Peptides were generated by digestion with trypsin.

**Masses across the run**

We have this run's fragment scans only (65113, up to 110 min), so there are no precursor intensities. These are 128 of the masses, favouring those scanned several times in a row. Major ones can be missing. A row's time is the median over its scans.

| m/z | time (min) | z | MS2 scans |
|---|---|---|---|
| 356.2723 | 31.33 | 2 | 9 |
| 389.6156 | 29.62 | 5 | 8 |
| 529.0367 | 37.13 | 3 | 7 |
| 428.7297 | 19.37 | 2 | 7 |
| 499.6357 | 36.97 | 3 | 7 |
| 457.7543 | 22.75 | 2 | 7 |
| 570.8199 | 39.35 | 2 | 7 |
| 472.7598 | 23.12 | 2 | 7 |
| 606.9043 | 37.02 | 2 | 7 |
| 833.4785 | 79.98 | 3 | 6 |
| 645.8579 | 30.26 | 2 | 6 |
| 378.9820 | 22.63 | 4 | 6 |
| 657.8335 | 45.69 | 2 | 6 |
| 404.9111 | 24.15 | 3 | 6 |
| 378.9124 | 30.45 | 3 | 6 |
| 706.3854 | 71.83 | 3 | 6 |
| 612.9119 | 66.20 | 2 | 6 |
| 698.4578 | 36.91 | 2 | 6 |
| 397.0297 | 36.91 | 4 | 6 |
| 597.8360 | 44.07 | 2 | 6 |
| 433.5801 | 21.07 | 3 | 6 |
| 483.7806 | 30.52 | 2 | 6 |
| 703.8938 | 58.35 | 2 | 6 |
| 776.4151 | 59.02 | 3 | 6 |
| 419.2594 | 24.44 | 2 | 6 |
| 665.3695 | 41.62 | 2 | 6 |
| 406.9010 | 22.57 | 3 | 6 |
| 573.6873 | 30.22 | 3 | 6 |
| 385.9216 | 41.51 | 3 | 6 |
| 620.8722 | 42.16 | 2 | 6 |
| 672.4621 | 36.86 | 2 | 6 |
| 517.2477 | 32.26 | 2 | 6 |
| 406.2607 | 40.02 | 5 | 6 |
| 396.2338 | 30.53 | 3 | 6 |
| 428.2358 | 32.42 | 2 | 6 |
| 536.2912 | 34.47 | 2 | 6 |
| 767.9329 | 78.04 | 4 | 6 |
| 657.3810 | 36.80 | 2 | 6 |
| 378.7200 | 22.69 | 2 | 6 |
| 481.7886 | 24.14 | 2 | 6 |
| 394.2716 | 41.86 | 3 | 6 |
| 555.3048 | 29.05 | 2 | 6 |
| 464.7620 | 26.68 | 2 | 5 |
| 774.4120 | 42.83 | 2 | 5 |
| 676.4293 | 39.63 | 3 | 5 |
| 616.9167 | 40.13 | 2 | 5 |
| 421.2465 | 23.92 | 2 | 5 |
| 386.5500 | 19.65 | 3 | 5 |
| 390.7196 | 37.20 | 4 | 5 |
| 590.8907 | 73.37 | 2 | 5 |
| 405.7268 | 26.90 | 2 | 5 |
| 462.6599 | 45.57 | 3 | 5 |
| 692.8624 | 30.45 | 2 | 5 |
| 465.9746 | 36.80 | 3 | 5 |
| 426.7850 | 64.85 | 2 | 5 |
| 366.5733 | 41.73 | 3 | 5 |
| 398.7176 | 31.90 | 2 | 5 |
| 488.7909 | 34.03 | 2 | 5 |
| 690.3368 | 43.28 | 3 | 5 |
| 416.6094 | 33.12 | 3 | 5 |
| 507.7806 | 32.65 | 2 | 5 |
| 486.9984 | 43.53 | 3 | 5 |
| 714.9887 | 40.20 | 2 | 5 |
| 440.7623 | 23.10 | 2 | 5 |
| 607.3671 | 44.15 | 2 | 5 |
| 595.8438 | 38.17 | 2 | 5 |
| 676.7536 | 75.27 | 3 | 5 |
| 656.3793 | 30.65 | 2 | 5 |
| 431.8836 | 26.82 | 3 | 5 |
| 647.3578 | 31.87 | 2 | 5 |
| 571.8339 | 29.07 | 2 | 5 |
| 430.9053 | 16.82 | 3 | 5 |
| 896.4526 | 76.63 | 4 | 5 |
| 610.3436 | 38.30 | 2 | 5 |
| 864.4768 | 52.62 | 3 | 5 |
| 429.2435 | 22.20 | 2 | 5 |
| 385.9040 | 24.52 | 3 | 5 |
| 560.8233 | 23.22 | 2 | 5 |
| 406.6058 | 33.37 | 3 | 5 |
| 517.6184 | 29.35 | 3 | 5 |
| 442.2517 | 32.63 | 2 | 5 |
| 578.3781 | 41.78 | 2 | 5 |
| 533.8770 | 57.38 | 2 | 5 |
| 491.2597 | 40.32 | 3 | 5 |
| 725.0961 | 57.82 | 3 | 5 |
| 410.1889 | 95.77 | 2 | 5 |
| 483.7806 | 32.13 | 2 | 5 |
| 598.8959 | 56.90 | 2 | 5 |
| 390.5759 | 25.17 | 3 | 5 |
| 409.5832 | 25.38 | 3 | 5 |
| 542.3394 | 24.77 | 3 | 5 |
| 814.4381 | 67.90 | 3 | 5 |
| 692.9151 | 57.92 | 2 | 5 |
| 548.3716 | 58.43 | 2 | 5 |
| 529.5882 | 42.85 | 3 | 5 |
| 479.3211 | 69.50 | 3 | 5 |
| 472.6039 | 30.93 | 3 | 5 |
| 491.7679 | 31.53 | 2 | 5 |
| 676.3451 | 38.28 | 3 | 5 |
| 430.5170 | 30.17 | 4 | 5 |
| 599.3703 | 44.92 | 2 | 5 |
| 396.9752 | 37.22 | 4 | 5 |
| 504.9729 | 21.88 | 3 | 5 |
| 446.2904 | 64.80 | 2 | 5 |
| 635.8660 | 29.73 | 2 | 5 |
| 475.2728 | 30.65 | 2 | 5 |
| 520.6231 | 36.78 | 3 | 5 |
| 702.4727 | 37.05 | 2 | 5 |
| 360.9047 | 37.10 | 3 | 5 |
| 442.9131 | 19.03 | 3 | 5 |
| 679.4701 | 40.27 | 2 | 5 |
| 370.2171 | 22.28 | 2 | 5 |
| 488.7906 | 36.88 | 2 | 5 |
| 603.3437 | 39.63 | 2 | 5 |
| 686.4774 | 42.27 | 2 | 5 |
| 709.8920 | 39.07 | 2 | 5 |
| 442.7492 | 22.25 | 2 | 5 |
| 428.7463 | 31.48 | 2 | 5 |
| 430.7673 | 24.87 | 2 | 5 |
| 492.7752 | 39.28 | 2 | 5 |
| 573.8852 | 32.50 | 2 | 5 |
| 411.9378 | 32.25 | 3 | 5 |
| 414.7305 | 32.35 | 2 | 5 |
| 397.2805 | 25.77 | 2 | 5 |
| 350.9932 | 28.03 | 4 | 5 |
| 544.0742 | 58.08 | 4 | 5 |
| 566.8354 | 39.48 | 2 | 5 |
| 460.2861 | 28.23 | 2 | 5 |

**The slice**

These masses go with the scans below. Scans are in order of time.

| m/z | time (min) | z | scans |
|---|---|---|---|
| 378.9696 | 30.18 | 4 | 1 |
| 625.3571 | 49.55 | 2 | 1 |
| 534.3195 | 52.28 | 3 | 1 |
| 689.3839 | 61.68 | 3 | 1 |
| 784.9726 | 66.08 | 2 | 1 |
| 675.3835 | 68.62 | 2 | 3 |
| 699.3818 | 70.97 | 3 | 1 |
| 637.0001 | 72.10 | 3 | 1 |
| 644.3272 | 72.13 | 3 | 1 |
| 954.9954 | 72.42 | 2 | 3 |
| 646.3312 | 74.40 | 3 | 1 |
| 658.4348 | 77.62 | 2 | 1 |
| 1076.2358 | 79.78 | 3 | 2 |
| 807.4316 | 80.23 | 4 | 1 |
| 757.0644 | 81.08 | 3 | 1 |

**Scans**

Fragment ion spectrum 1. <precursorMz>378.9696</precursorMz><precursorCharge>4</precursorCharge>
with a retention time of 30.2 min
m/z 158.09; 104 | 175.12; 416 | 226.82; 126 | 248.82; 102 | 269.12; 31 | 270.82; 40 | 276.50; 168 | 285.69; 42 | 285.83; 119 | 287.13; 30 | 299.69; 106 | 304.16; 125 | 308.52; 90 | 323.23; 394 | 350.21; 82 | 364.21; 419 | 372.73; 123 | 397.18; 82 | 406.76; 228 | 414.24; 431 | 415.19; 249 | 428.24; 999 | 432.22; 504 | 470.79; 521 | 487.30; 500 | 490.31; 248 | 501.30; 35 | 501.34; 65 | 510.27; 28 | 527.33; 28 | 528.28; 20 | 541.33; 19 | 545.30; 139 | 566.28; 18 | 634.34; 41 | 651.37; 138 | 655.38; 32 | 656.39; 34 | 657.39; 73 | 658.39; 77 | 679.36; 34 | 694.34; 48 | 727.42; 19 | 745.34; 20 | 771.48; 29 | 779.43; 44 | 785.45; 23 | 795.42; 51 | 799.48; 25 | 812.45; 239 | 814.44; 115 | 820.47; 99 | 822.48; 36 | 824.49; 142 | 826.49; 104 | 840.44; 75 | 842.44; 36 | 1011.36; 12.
Assignments:
y(1)-NH3	158.09
y(1)	175.12
b(4)^3	285.83
y(2)-NH3	287.13
b(2)^2	299.69
y(2)	304.16
b(3)^2	364.21
y(3)-NH3	415.19
b(4)^2	428.24
y(3)	432.22
y(4)-NH3	528.28
b(6)^2	541.33
y(4)	545.30
y(5)	658.39
b(3)	727.42
Top candidate: (+304.21)-RHEQLLQER
ID confidence: confident
Competing matches: none close

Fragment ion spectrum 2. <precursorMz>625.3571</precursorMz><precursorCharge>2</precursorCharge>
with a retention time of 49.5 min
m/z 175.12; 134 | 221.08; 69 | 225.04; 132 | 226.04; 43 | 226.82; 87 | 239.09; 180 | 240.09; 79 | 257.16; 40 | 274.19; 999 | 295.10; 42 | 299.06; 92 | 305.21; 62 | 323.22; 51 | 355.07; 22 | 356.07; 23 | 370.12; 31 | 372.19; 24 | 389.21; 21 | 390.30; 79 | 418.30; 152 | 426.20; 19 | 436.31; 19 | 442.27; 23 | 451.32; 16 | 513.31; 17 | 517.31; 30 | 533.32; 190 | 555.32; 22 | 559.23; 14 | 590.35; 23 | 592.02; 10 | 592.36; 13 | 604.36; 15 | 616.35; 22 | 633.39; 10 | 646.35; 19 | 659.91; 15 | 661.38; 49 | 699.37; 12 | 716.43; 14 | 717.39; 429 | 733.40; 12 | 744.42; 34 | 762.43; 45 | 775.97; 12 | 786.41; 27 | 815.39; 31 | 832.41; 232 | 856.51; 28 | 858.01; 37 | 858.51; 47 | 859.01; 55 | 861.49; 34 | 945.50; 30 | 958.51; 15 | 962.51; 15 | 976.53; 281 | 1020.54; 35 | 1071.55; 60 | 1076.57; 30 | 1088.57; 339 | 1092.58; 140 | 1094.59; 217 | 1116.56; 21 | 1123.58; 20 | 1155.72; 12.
Assignments:
y(1)	175.12
y(2)-NH3	257.16
y(2)	274.19
cleaved tag	305.21
y(3)-NH3	372.19
y(3)	389.21
a(1)	390.30
b(1)	418.30
b(2)	533.32
b(3)	590.35
p-H2O^2	616.35
a(4)	633.39
b(4)	661.38
y(7)-H2O	699.37
y(7)	717.39
b(5)-H2O	744.42
b(5)	762.43
y(8)-NH3	815.39
y(8)	832.41
b(7)-H2O	958.51
b(7)	976.53
Top candidate: (+304.21)-IN(+0.98)GATVDVR
ID confidence: confident
Competing matches: none close

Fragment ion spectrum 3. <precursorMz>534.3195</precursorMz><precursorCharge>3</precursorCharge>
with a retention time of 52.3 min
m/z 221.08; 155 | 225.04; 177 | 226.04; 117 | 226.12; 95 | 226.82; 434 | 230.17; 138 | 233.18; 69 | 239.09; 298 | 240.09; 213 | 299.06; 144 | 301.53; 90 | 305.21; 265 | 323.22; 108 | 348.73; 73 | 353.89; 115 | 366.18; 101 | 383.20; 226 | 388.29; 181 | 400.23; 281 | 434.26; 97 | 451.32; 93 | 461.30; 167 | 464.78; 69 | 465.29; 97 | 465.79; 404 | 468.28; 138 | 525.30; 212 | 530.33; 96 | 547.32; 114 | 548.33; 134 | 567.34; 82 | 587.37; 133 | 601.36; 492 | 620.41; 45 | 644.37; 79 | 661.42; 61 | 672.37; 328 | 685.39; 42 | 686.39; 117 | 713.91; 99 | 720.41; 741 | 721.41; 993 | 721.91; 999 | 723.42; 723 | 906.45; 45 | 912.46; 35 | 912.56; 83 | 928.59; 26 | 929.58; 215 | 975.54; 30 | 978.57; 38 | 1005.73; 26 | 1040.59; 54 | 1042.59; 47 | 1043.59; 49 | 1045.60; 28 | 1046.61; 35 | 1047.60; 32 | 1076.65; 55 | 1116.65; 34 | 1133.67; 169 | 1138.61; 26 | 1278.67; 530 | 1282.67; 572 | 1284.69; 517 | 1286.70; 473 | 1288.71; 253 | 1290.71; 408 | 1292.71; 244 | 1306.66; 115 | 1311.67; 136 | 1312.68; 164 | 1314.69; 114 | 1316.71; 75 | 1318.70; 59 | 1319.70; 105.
Assignments:
cleaved tag	305.21
y(3)-NH3	383.20
y(3)	400.23
y(5)^2	465.29
b(1)	468.28
b(2)	525.30
y(7)^2	567.34
b(5)^2	601.36
a(3)	644.37
b(3)	672.37
y(5)-NH3	912.56
y(5)	929.58
y(6)	1076.65
y(7)-NH3	1116.65
y(7)	1133.67
Top candidate: (+304.21)-YGFPK(+304.21)PQR
ID confidence: probable
Competing matches: none close

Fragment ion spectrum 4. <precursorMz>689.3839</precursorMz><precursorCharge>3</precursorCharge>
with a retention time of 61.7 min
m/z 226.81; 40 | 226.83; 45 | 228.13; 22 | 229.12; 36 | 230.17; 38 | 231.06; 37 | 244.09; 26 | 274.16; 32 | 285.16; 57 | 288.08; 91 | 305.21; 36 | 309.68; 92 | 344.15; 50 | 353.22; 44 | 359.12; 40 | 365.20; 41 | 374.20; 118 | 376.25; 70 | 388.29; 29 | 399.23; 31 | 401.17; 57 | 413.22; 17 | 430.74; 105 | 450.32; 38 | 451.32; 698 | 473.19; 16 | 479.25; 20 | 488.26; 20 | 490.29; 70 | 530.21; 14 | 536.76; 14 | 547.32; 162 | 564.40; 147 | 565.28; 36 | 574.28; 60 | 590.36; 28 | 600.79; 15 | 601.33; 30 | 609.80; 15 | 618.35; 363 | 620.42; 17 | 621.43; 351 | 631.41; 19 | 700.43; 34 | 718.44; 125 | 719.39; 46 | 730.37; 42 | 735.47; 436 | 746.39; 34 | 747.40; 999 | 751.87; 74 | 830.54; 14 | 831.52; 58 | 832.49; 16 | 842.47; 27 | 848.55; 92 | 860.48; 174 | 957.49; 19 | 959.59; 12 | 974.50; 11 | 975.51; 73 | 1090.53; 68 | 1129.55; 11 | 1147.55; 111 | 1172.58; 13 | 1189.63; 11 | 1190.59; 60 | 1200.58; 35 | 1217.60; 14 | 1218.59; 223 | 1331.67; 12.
Assignments:
int IN	228.13
int ID	229.12
int DD	231.06
int DGA	244.09
int ING	285.16
int DDG	288.08
cleaved tag	305.21
int IDD	344.15
int DDGA	359.12
b(1)	376.25
int IDDG	401.17
y(1)	451.32
int EIDD	473.19
b(2)	490.29
b(3)	547.32
y(2)	564.40
a(4)	590.36
b(4)-NH3	601.33
b(4)	618.35
y(3)	621.43
y(4)-NH3	718.44
b(5)-NH3	730.37
y(4)	735.47
b(5)	747.40
y(5)-NH3	831.52
a(6)	832.49
b(6)-H2O	842.47
y(5)	848.55
b(6)	860.48
b(7)-H2O	957.49
y(7)-NH3	959.59
b(7)	975.51
b(8)	1090.53
b(9)-H2O	1129.55
b(9)	1147.55
y(9)-NH3	1189.63
a(10)	1190.59
b(10)-H2O	1200.58
b(10)	1218.59
b(11)	1331.67
Top candidate: (+304.21)-ANGAEIDDGAINGIK(+304.21)
ID confidence: confident
Competing matches: none close

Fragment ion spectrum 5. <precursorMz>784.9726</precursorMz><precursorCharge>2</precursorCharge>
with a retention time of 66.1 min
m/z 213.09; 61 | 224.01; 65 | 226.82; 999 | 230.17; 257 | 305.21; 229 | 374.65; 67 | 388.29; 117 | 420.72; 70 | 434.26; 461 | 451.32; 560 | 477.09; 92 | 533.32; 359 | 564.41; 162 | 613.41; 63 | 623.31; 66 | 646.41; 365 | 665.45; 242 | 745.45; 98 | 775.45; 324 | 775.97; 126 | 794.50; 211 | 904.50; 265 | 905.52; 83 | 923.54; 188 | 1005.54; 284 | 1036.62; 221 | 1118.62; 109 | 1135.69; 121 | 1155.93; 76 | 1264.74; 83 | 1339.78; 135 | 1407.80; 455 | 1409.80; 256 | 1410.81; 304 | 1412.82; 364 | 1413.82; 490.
Assignments:
cleaved tag	305.21
b(1)	434.26
y(1)	451.32
b(2)	533.32
y(2)	564.41
b(3)	646.41
y(3)	665.45
b(4)	775.45
p-H2O^2	775.97
y(4)	794.50
b(5)	904.50
y(5)-H2O	905.52
y(5)	923.54
b(6)	1005.54
y(6)	1036.62
b(7)	1118.62
y(7)	1135.69
Top candidate: (+304.21)-EVIEETLK(+304.21)
ID confidence: confident
Competing matches: none close

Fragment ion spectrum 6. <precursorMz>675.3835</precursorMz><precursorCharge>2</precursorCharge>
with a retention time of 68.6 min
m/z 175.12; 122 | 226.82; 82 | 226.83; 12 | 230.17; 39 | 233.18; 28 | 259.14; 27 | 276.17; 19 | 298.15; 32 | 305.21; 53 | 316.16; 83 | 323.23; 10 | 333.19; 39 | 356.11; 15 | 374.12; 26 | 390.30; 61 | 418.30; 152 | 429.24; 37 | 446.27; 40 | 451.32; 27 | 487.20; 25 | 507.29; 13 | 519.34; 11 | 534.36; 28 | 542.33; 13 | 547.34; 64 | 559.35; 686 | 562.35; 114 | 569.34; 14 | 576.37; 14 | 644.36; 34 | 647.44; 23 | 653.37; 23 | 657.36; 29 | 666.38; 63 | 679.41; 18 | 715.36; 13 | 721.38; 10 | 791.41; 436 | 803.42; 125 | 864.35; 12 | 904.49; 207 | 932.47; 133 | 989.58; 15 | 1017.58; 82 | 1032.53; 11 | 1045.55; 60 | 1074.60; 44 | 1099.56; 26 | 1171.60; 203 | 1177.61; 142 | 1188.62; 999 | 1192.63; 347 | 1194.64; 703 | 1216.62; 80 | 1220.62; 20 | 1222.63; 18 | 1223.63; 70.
Assignments:
y(1)	175.12
y(2)-NH3	259.14
y(2)	276.17
cleaved tag	305.21
y(3)-NH3	316.16
y(3)	333.19
int EED-H2O	356.11
int EED	374.12
a(1)	390.30
b(1)	418.30
y(4)-NH3	429.24
y(4)	446.27
int EEDL	487.20
a(2)	519.34
y(5)-NH3	542.33
b(2)	547.34
y(5)	559.35
y(6)-NH3	657.36
p-H2O^2	666.38
b(4)	791.41
y(7)	803.42
b(5)	904.49
y(8)	932.47
a(6)	989.58
b(6)	1017.58
b(7)	1074.60
Top candidate: (+304.21)-IEEDLLGTR
ID confidence: confident
Competing matches: none close

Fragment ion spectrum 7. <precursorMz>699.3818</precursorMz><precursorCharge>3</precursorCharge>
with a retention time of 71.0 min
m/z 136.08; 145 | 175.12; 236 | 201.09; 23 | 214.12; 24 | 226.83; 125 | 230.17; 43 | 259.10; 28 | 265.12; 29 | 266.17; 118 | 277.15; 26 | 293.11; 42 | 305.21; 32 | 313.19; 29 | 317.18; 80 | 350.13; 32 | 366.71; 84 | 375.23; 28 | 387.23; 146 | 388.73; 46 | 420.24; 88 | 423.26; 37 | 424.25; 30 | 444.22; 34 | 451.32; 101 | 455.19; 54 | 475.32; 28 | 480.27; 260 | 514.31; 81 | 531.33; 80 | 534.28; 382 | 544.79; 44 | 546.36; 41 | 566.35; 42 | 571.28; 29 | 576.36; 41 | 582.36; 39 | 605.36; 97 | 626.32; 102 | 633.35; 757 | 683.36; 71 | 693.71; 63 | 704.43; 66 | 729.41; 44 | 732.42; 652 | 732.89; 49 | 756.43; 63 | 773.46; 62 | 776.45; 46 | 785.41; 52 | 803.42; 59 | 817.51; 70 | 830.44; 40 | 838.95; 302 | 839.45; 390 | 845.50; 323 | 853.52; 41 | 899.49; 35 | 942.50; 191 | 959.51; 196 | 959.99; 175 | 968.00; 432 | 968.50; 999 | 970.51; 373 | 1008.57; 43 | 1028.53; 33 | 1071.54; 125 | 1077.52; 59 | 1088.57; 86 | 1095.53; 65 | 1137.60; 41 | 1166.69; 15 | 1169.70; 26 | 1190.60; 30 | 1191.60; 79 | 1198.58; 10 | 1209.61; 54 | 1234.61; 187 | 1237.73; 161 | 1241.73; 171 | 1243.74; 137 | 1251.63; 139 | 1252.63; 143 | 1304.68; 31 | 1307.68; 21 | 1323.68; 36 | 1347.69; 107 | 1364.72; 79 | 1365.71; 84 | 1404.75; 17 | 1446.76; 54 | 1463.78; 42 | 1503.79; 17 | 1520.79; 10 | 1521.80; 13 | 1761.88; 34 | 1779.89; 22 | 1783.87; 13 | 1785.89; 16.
Assignments:
Y immonium	136.08
y(1)	175.12
int NV	214.12
int YE-CO	265.12
y(4)^2	266.17
int IY	277.15
int YE	293.11
cleaved tag	305.21
int NVV	313.19
int YEG	350.13
y(6)^2	387.23
b(1)	420.24
y(8)^2	480.27
y(4)-NH3	514.31
y(4)	531.33
b(2)	534.28
y(9)^2	544.79
a(3)	605.36
y(10)^2	626.32
b(3)	633.35
p-NH3^3	693.71
a(4)	704.43
b(4)	732.42
y(6)-NH3	756.43
y(6)	773.46
a(5)	817.51
y(14)-NH3^2	830.44
y(14)^2	838.95
y(14)^2 iso1	839.45
b(5)	845.50
y(8)-NH3	942.50
b(6)	1008.57
y(9)-NH3	1071.54
y(9)	1088.57
b(7)	1137.60
y(10)-NH3	1234.61
y(10)	1251.63
y(10) iso1	1252.63
b(9)	1323.68
y(11)-NH3	1347.69
y(11)	1364.72
y(11) iso1	1365.71
y(12)-NH3	1446.76
y(12)	1463.78
Top candidate: (+304.21)-DNVVIYEGELESLRR
ID confidence: confident
Competing matches: none close

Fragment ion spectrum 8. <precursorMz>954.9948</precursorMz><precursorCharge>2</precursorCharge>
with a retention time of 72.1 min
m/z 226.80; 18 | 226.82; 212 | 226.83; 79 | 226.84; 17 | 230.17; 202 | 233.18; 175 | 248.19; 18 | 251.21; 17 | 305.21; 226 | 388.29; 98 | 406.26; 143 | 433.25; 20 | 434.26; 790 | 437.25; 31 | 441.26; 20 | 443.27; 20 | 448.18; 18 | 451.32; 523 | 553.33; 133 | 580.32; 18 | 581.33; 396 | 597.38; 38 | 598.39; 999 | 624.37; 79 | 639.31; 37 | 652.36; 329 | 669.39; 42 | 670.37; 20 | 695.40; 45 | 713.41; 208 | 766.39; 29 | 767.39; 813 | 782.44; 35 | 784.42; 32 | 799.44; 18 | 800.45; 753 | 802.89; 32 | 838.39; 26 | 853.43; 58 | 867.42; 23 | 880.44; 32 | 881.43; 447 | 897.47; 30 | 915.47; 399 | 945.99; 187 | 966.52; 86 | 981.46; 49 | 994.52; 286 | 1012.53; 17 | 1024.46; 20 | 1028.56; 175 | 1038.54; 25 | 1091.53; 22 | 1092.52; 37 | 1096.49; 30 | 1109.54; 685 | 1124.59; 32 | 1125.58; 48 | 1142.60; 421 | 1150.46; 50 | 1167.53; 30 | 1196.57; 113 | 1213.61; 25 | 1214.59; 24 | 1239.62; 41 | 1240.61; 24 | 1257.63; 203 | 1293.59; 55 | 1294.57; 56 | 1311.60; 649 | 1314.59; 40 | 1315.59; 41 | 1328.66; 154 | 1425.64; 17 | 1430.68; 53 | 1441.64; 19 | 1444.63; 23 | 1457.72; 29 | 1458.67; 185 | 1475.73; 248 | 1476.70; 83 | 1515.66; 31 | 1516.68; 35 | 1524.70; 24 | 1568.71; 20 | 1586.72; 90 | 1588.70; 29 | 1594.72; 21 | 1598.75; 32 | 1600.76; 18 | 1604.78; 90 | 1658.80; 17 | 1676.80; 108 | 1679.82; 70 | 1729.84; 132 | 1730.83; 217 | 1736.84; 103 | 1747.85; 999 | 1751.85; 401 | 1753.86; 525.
Assignments:
cleaved tag	305.21
a(1)	406.26
b(1)	434.26
int FADN	448.18
y(1)	451.32
a(2)	553.33
b(2)	581.33
y(2)	598.39
a(3)	624.37
b(3)	652.36
y(3)-H2O	695.40
y(3)	713.41
b(4)	767.39
y(4)-H2O	782.44
y(4)	800.45
a(5)	853.43
b(5)	881.43
y(5)-H2O	897.47
y(5)	915.47
p-H2O^2	945.99
a(6)	966.52
b(6)	994.52
y(6)	1028.56
b(7)-H2O	1091.53
b(7)-NH3	1092.52
b(7)	1109.54
y(7)-H2O	1124.59
y(7)-NH3	1125.58
y(7)	1142.60
b(8)	1196.57
y(8)-H2O	1239.62
y(8)-NH3	1240.61
y(8)	1257.63
b(9)-H2O	1293.59
b(9)-NH3	1294.57
b(9)	1311.60
y(9)	1328.66
a(10)	1430.68
b(10)-NH3	1441.64
y(10)-H2O	1457.72
b(10)	1458.67
y(10)	1475.73
Top candidate: (+304.21)-EFADNLDSDFK(+304.21)
ID confidence: confident
Competing matches: none close

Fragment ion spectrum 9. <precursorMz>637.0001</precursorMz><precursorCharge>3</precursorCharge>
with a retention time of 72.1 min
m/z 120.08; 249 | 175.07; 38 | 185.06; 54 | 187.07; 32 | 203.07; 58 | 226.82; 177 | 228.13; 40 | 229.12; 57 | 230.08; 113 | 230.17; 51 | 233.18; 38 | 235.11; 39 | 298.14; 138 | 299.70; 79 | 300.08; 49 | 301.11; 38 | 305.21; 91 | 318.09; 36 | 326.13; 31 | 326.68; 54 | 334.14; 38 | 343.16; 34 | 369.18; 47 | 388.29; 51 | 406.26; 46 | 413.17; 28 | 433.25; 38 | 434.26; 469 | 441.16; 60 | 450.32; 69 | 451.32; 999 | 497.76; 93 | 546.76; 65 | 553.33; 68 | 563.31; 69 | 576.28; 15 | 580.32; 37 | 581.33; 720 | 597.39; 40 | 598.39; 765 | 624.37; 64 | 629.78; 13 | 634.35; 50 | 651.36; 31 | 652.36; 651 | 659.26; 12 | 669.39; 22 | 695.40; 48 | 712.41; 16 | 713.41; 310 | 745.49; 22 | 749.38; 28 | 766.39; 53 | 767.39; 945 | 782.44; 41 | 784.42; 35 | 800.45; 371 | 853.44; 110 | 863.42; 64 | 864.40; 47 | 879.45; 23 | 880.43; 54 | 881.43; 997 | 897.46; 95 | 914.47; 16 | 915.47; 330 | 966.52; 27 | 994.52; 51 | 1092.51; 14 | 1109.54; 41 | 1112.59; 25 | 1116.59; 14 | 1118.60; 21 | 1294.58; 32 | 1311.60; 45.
The same neutral mass as scan 8, at another charge and at about the same time. Recurring here: that scan's b(6), b(7), b(9), y(1), y(2), y(3), y(4) and y(5).
Assignments:
F immonium	120.08
int DS-CO	175.07
int DS-H2O	185.06
int AD	187.07
int DS	203.07
int NL	228.13
int LD	229.12
int DN	230.08
y(2)^2	299.70
int DSD-H2O	300.08
int ADN	301.11
cleaved tag	305.21
int DSD	318.09
int FAD	334.14
int DNL	343.16
a(1)	406.26
b(1)	434.26
y(1)	451.32
a(2)	553.33
b(2)-H2O	563.31
b(2)	581.33
y(2)	598.39
a(3)	624.37
b(3)-H2O	634.35
b(3)	652.36
y(3)-H2O	695.40
y(3)	713.41
b(4)-H2O	749.38
b(4)	767.39
y(4)-H2O	782.44
y(4)	800.45
a(5)	853.44
b(5)-H2O	863.42
b(5)-NH3	864.40
b(5)	881.43
y(5)-H2O	897.46
y(5)	915.47
a(6)	966.52
b(6)	994.52
b(7)-NH3	1092.51
b(7)	1109.54
b(9)-NH3	1294.58
b(9)	1311.60
Top candidate: (+304.21)-EFADNLDSDFK(+304.21)
ID confidence: confident
Competing matches: none close

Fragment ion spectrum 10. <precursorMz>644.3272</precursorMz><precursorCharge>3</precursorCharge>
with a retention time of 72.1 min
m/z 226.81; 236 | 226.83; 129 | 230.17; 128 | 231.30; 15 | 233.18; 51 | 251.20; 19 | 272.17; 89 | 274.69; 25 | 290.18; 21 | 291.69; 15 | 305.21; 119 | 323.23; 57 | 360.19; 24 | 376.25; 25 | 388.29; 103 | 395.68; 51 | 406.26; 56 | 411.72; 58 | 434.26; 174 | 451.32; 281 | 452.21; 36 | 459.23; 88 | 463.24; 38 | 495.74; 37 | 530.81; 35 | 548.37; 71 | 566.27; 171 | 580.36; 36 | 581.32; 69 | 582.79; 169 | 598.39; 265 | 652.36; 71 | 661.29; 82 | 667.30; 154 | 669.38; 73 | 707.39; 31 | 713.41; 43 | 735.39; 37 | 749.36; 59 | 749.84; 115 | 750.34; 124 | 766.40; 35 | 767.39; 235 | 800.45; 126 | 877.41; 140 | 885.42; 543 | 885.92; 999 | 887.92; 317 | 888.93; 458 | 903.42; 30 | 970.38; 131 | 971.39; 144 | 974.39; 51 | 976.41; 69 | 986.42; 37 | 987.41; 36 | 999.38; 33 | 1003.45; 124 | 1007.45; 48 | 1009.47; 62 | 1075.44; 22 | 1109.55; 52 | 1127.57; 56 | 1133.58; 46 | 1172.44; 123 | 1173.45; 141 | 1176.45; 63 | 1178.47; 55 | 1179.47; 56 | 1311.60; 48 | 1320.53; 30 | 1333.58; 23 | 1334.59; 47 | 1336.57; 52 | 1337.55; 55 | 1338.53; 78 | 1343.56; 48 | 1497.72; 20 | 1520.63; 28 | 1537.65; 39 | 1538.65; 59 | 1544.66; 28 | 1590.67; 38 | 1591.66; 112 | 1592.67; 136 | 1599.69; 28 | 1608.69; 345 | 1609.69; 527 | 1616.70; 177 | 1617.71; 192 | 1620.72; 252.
Relative to scan 9, this peptide measures about 21.98 Da heavier. Recurring here: that scan's b(1), b(2), b(3), b(4), y(1), y(2), y(3) and y(4). Shifted by that mass: scan 9's b(9) to 1333.58.
Assignments:
cleaved tag	305.21
a(1)	406.26
b(1)	434.26
y(1)	451.32
b(2)	581.32
y(7)^2	582.79
y(2)	598.39
b(3)	652.36
y(3)	713.41
y(10)^2	749.36
b(4)	767.39
y(4)	800.45
b(9)	1333.58
y(10)	1497.72
Top candidate: (+304.21)-EFADNLDSDFK(+304.21) + a sodium ion in place of a proton (+21.982 Da) (site open)
ID confidence: probable
Competing matches: none close

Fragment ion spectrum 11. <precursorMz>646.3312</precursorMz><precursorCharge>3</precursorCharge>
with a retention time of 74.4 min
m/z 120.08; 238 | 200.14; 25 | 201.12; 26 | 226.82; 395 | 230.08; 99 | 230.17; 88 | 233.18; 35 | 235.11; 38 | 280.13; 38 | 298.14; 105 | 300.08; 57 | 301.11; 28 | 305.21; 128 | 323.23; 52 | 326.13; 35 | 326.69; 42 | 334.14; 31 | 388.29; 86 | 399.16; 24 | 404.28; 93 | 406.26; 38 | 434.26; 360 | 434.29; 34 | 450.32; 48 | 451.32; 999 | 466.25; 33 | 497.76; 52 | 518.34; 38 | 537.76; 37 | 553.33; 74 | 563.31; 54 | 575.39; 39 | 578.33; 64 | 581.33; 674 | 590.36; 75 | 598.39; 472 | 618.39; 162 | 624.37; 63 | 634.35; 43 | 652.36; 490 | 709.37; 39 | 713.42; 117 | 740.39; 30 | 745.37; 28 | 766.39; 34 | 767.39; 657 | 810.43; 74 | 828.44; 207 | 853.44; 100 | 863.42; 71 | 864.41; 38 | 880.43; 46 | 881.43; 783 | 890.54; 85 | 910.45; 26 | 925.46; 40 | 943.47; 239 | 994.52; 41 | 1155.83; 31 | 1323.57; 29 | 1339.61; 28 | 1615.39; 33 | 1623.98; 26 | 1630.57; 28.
Against scan 9, this peptide measures about 27.99 Da heavier. Shared peaks include that scan's b(2), b(3), b(4), b(5), b(6), y(1), y(2) and y(3). Shifted by that mass: scan 9's b(9) to 1339.61, y(4) to 828.44, y(5) to 943.47.
Assignments:
F immonium	120.08
int DN	230.08
int ADN	301.11
cleaved tag	305.21
int FAD	334.14
a(1)	406.26
b(1)	434.26
y(1)-NH3	434.29
y(1)	451.32
a(2)	553.33
b(2)-H2O	563.31
b(2)	581.33
y(2)	598.39
a(3)	624.37
b(3)-H2O	634.35
b(3)	652.36
y(3)	713.42
b(4)	767.39
y(4)-H2O	810.43
y(4)	828.44
a(5)	853.44
b(5)-H2O	863.42
b(5)-NH3	864.41
b(5)	881.43
y(5)-H2O	925.46
y(5)	943.47
b(6)	994.52
b(9)	1339.61
Top candidate: (+304.21)-EFADNLDS(+27.99)DFK(+304.21)
ID confidence: probable
Competing matches: none close

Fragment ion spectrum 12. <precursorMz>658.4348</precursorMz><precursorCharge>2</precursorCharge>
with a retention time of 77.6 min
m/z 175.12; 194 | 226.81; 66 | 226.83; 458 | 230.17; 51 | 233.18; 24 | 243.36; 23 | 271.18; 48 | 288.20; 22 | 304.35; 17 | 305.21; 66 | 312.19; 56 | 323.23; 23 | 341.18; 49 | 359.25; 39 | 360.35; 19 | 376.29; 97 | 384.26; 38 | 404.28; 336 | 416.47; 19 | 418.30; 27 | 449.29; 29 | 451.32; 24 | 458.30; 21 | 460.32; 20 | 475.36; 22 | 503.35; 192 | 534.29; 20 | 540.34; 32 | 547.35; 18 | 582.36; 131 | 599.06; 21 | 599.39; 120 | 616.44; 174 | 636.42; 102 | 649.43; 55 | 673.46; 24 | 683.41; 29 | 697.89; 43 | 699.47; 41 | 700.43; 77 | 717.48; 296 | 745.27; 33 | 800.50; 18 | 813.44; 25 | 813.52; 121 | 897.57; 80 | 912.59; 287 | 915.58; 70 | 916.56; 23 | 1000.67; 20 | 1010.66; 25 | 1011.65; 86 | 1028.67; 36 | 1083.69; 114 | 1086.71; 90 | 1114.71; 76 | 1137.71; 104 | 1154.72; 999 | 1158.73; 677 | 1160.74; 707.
Assignments:
y(1)	175.12
y(2)-NH3	271.18
y(2)	288.20
cleaved tag	305.21
int LTP	312.19
a(1)	376.29
y(3)-NH3	384.26
b(1)	404.28
a(2)	475.36
b(2)	503.35
y(5)-NH3	582.36
y(5)	599.39
b(3)	616.44
p-H2O^2	649.43
y(6)-NH3	683.41
b(4)-H2O	699.47
y(6)	700.43
b(4)	717.48
y(7)	813.52
b(6)-H2O	897.57
y(8)	912.59
b(6)	915.58
a(7)	1000.67
b(7)-H2O	1010.66
b(7)	1028.67
Top candidate: (+304.21)-VVLTPTILR
ID confidence: confident
Competing matches: none close

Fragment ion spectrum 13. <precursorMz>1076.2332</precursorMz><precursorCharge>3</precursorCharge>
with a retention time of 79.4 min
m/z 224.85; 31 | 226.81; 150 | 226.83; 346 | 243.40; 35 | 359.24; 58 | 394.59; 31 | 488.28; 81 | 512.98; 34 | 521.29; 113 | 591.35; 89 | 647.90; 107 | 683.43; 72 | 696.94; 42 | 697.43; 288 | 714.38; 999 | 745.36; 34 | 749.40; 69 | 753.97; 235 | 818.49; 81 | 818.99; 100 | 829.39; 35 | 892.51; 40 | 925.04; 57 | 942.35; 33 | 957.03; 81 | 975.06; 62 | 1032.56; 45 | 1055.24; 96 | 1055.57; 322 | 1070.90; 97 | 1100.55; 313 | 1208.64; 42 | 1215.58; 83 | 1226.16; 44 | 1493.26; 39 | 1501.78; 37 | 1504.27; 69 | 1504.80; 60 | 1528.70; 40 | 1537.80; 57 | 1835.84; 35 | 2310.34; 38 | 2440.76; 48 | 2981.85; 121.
Assignments:
y(3)	359.24
y(4)	488.28
b(2)	521.29
b(5)^2	591.35
b(6)^2	647.90
b(7)^2	697.43
y(6)	714.38
b(4)	749.40
b(8)^2	753.97
b(9)^2	818.49
b(9)^2 iso1	818.99
y(7)	829.39
b(13)-NH3^2	1055.57
y(10)	1100.55
Top candidate: (+304.21)-TDLDK(+304.21)LVIEM(+15.99)ETNGTIDPEEAIR
ID confidence: confident
Competing matches: none close

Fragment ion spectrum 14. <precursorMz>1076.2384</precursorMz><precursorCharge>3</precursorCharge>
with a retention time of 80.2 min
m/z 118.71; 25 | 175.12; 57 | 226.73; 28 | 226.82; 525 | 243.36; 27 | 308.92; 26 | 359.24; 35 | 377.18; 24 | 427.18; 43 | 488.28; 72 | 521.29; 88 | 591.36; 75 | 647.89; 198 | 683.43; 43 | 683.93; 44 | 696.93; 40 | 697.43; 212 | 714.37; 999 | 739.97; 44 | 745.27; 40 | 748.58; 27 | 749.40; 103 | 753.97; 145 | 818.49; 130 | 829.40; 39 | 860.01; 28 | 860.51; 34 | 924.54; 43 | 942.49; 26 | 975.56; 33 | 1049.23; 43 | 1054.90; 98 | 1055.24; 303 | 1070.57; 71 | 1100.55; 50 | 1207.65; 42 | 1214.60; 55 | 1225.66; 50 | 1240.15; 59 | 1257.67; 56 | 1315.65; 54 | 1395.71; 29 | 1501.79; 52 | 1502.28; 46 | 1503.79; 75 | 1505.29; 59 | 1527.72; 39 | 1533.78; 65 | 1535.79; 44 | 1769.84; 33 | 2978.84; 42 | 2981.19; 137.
The same precursor as scan 13. Recurring here: that scan's b(7)^2, b(8)^2, b(9)^2, y(3), y(4), y(6), y(7) and y(10).
Assignments:
y(1)	175.12
y(3)	359.24
int PEEA	427.18
y(4)	488.28
b(2)	521.29
b(5)^2	591.36
b(6)^2	647.89
b(7)^2	697.43
y(6)	714.37
b(4)	749.40
b(8)^2	753.97
b(9)^2	818.49
y(7)	829.40
y(8)	942.49
p-CH4SO^3	1054.90
p-CH4SO^3 iso1	1055.24
p-NH3^3	1070.57
y(10)	1100.55
y(11)	1214.60
y(12)	1315.65
y(14)-CH4SO	1527.72
Top candidate: (+304.21)-TDLDK(+304.21)LVIEM(+15.99)ETNGTIDPEEAIR
ID confidence: confident
Competing matches: none close

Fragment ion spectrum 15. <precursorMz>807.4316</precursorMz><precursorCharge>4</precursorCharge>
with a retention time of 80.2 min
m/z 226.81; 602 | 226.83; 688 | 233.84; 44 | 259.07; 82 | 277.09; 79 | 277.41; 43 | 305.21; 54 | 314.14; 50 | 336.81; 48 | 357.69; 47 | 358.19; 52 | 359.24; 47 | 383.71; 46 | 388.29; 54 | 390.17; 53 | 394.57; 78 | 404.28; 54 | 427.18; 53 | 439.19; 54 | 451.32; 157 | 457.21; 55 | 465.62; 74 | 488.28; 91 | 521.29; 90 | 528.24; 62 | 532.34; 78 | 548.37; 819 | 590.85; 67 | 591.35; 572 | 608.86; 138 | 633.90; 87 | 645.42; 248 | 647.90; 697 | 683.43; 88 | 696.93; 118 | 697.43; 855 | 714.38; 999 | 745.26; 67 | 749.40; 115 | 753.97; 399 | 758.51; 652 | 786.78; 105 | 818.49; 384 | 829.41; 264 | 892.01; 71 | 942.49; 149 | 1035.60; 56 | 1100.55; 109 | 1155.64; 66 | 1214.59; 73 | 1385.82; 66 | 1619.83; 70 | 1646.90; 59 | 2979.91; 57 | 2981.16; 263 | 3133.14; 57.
Same neutral mass as scan 14, in a different charge state and at about the same time. The peaks in common include scan 14's b(9)^2, y(3), y(4), y(6), y(7), y(8), y(10) and y(11).
Assignments:
int EM(+15.99)-H2O	259.07
int EM(+15.99)	277.09
cleaved tag	305.21
y(6)^2	357.69
y(3)	359.24
int IEM(+15.99)	390.17
int PEEA	427.18
y(4)	488.28
b(2)	521.29
b(5)^2	591.35
b(6)^2	647.90
b(7)^2	697.43
y(6)	714.38
b(4)	749.40
b(8)^2	753.97
b(9)^2	818.49
y(7)	829.41
b(10)^2	892.01
y(8)	942.49
y(10)	1100.55
y(11)	1214.59
Top candidate: (+304.21)-TDLDK(+304.21)LVIEM(+15.99)ETNGTIDPEEAIR
ID confidence: confident
Competing matches: none close

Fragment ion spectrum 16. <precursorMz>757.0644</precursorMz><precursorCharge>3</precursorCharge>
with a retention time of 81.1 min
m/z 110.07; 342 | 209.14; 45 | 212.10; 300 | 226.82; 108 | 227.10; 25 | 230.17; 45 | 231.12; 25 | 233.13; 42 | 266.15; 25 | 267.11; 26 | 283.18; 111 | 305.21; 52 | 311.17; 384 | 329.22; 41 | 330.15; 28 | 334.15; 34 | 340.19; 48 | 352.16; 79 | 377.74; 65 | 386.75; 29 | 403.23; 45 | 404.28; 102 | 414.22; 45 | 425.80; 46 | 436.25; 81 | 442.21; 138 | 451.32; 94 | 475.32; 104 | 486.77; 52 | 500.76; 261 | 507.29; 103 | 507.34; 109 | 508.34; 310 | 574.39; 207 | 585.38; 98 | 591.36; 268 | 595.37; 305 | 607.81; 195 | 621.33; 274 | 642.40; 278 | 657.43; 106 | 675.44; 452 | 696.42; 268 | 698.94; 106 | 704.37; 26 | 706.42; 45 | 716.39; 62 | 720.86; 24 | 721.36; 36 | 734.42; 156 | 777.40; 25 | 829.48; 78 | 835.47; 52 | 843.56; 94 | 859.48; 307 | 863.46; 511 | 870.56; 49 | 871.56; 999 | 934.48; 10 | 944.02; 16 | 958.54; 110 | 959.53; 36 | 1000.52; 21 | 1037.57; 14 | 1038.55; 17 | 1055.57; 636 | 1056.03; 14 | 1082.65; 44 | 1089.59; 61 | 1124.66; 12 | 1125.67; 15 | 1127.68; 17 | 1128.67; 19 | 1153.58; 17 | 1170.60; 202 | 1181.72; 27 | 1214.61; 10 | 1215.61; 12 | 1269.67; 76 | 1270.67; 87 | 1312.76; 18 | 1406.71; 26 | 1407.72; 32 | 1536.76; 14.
Assignments:
H immonium	110.07
cleaved tag	305.21
int PEL	340.19
int HVD	352.16
y(3)	403.23
b(1)	436.25
b(6)^2	500.76
b(2)	507.29
b(8)^2	607.81
b(3)	621.33
a(4)	706.42
y(6)	716.39
b(10)^2	720.86
b(10)^2 iso1	721.36
b(4)	734.42
b(11)^2	777.40
y(7)	829.48
a(5)	835.47
b(5)	863.46
b(6)	1000.52
y(9)-H2O	1037.57
y(9)-NH3	1038.55
y(9)	1055.57
y(10)-NH3	1153.58
y(10)	1170.60
b(8)	1214.61
b(8) iso1	1215.61
y(11)	1269.67
y(11) iso1	1270.67
y(12)	1406.71
y(12) iso1	1407.72
b(11)-NH3	1536.76
Top candidate: (+304.21)-MANLEHVDPELIAEIDR
ID confidence: confident
Competing matches: none close
Further peaks fit a co-eluting peptide: (+304.21)-VAVTPVPNVMVYTSGK(+304.21)/3 at m/z 757.44, with y(1) 451.32, b(2) 475.32, y(2) 508.34, b(3) 574.39, y(3) 595.37, b(4) 675.44, y(4) 696.42, y(5) 859.48, b(6) 871.56, y(6) 958.54, b(8) 1082.65, y(7) 1089.59, b(9) 1181.72, b(10) 1312.76

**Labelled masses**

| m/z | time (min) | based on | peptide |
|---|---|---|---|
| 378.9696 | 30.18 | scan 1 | (+304.21)-RHEQLLQER |
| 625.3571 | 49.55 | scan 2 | (+304.21)-IN(+0.98)GATVDVR |
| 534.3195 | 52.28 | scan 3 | (+304.21)-YGFPK(+304.21)PQR |
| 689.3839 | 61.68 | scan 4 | (+304.21)-ANGAEIDDGAINGIK(+304.21) |
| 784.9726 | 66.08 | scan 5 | (+304.21)-EVIEETLK(+304.21) |
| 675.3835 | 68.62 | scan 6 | (+304.21)-IEEDLLGTR |
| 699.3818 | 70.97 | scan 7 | (+304.21)-DNVVIYEGELESLRR |
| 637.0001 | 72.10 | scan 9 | (+304.21)-EFADNLDSDFK(+304.21) |
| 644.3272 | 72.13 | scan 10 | (+304.21)-EFADNLDSDFK(+304.21) plus a sodium ion in place of a proton (+21.982 Da), site not determined |
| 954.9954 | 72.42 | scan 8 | (+304.21)-EFADNLDSDFK(+304.21) |
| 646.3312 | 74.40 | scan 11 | (+304.21)-EFADNLDS(+27.99)DFK(+304.21) |
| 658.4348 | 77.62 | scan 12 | (+304.21)-VVLTPTILR |
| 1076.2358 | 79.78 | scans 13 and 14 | (+304.21)-TDLDK(+304.21)LVIEM(+15.99)ETNGTIDPEEAIR |
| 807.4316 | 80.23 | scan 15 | (+304.21)-TDLDK(+304.21)LVIEM(+15.99)ETNGTIDPEEAIR |
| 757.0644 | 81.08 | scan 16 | (+304.21)-MANLEHVDPELIAEIDR |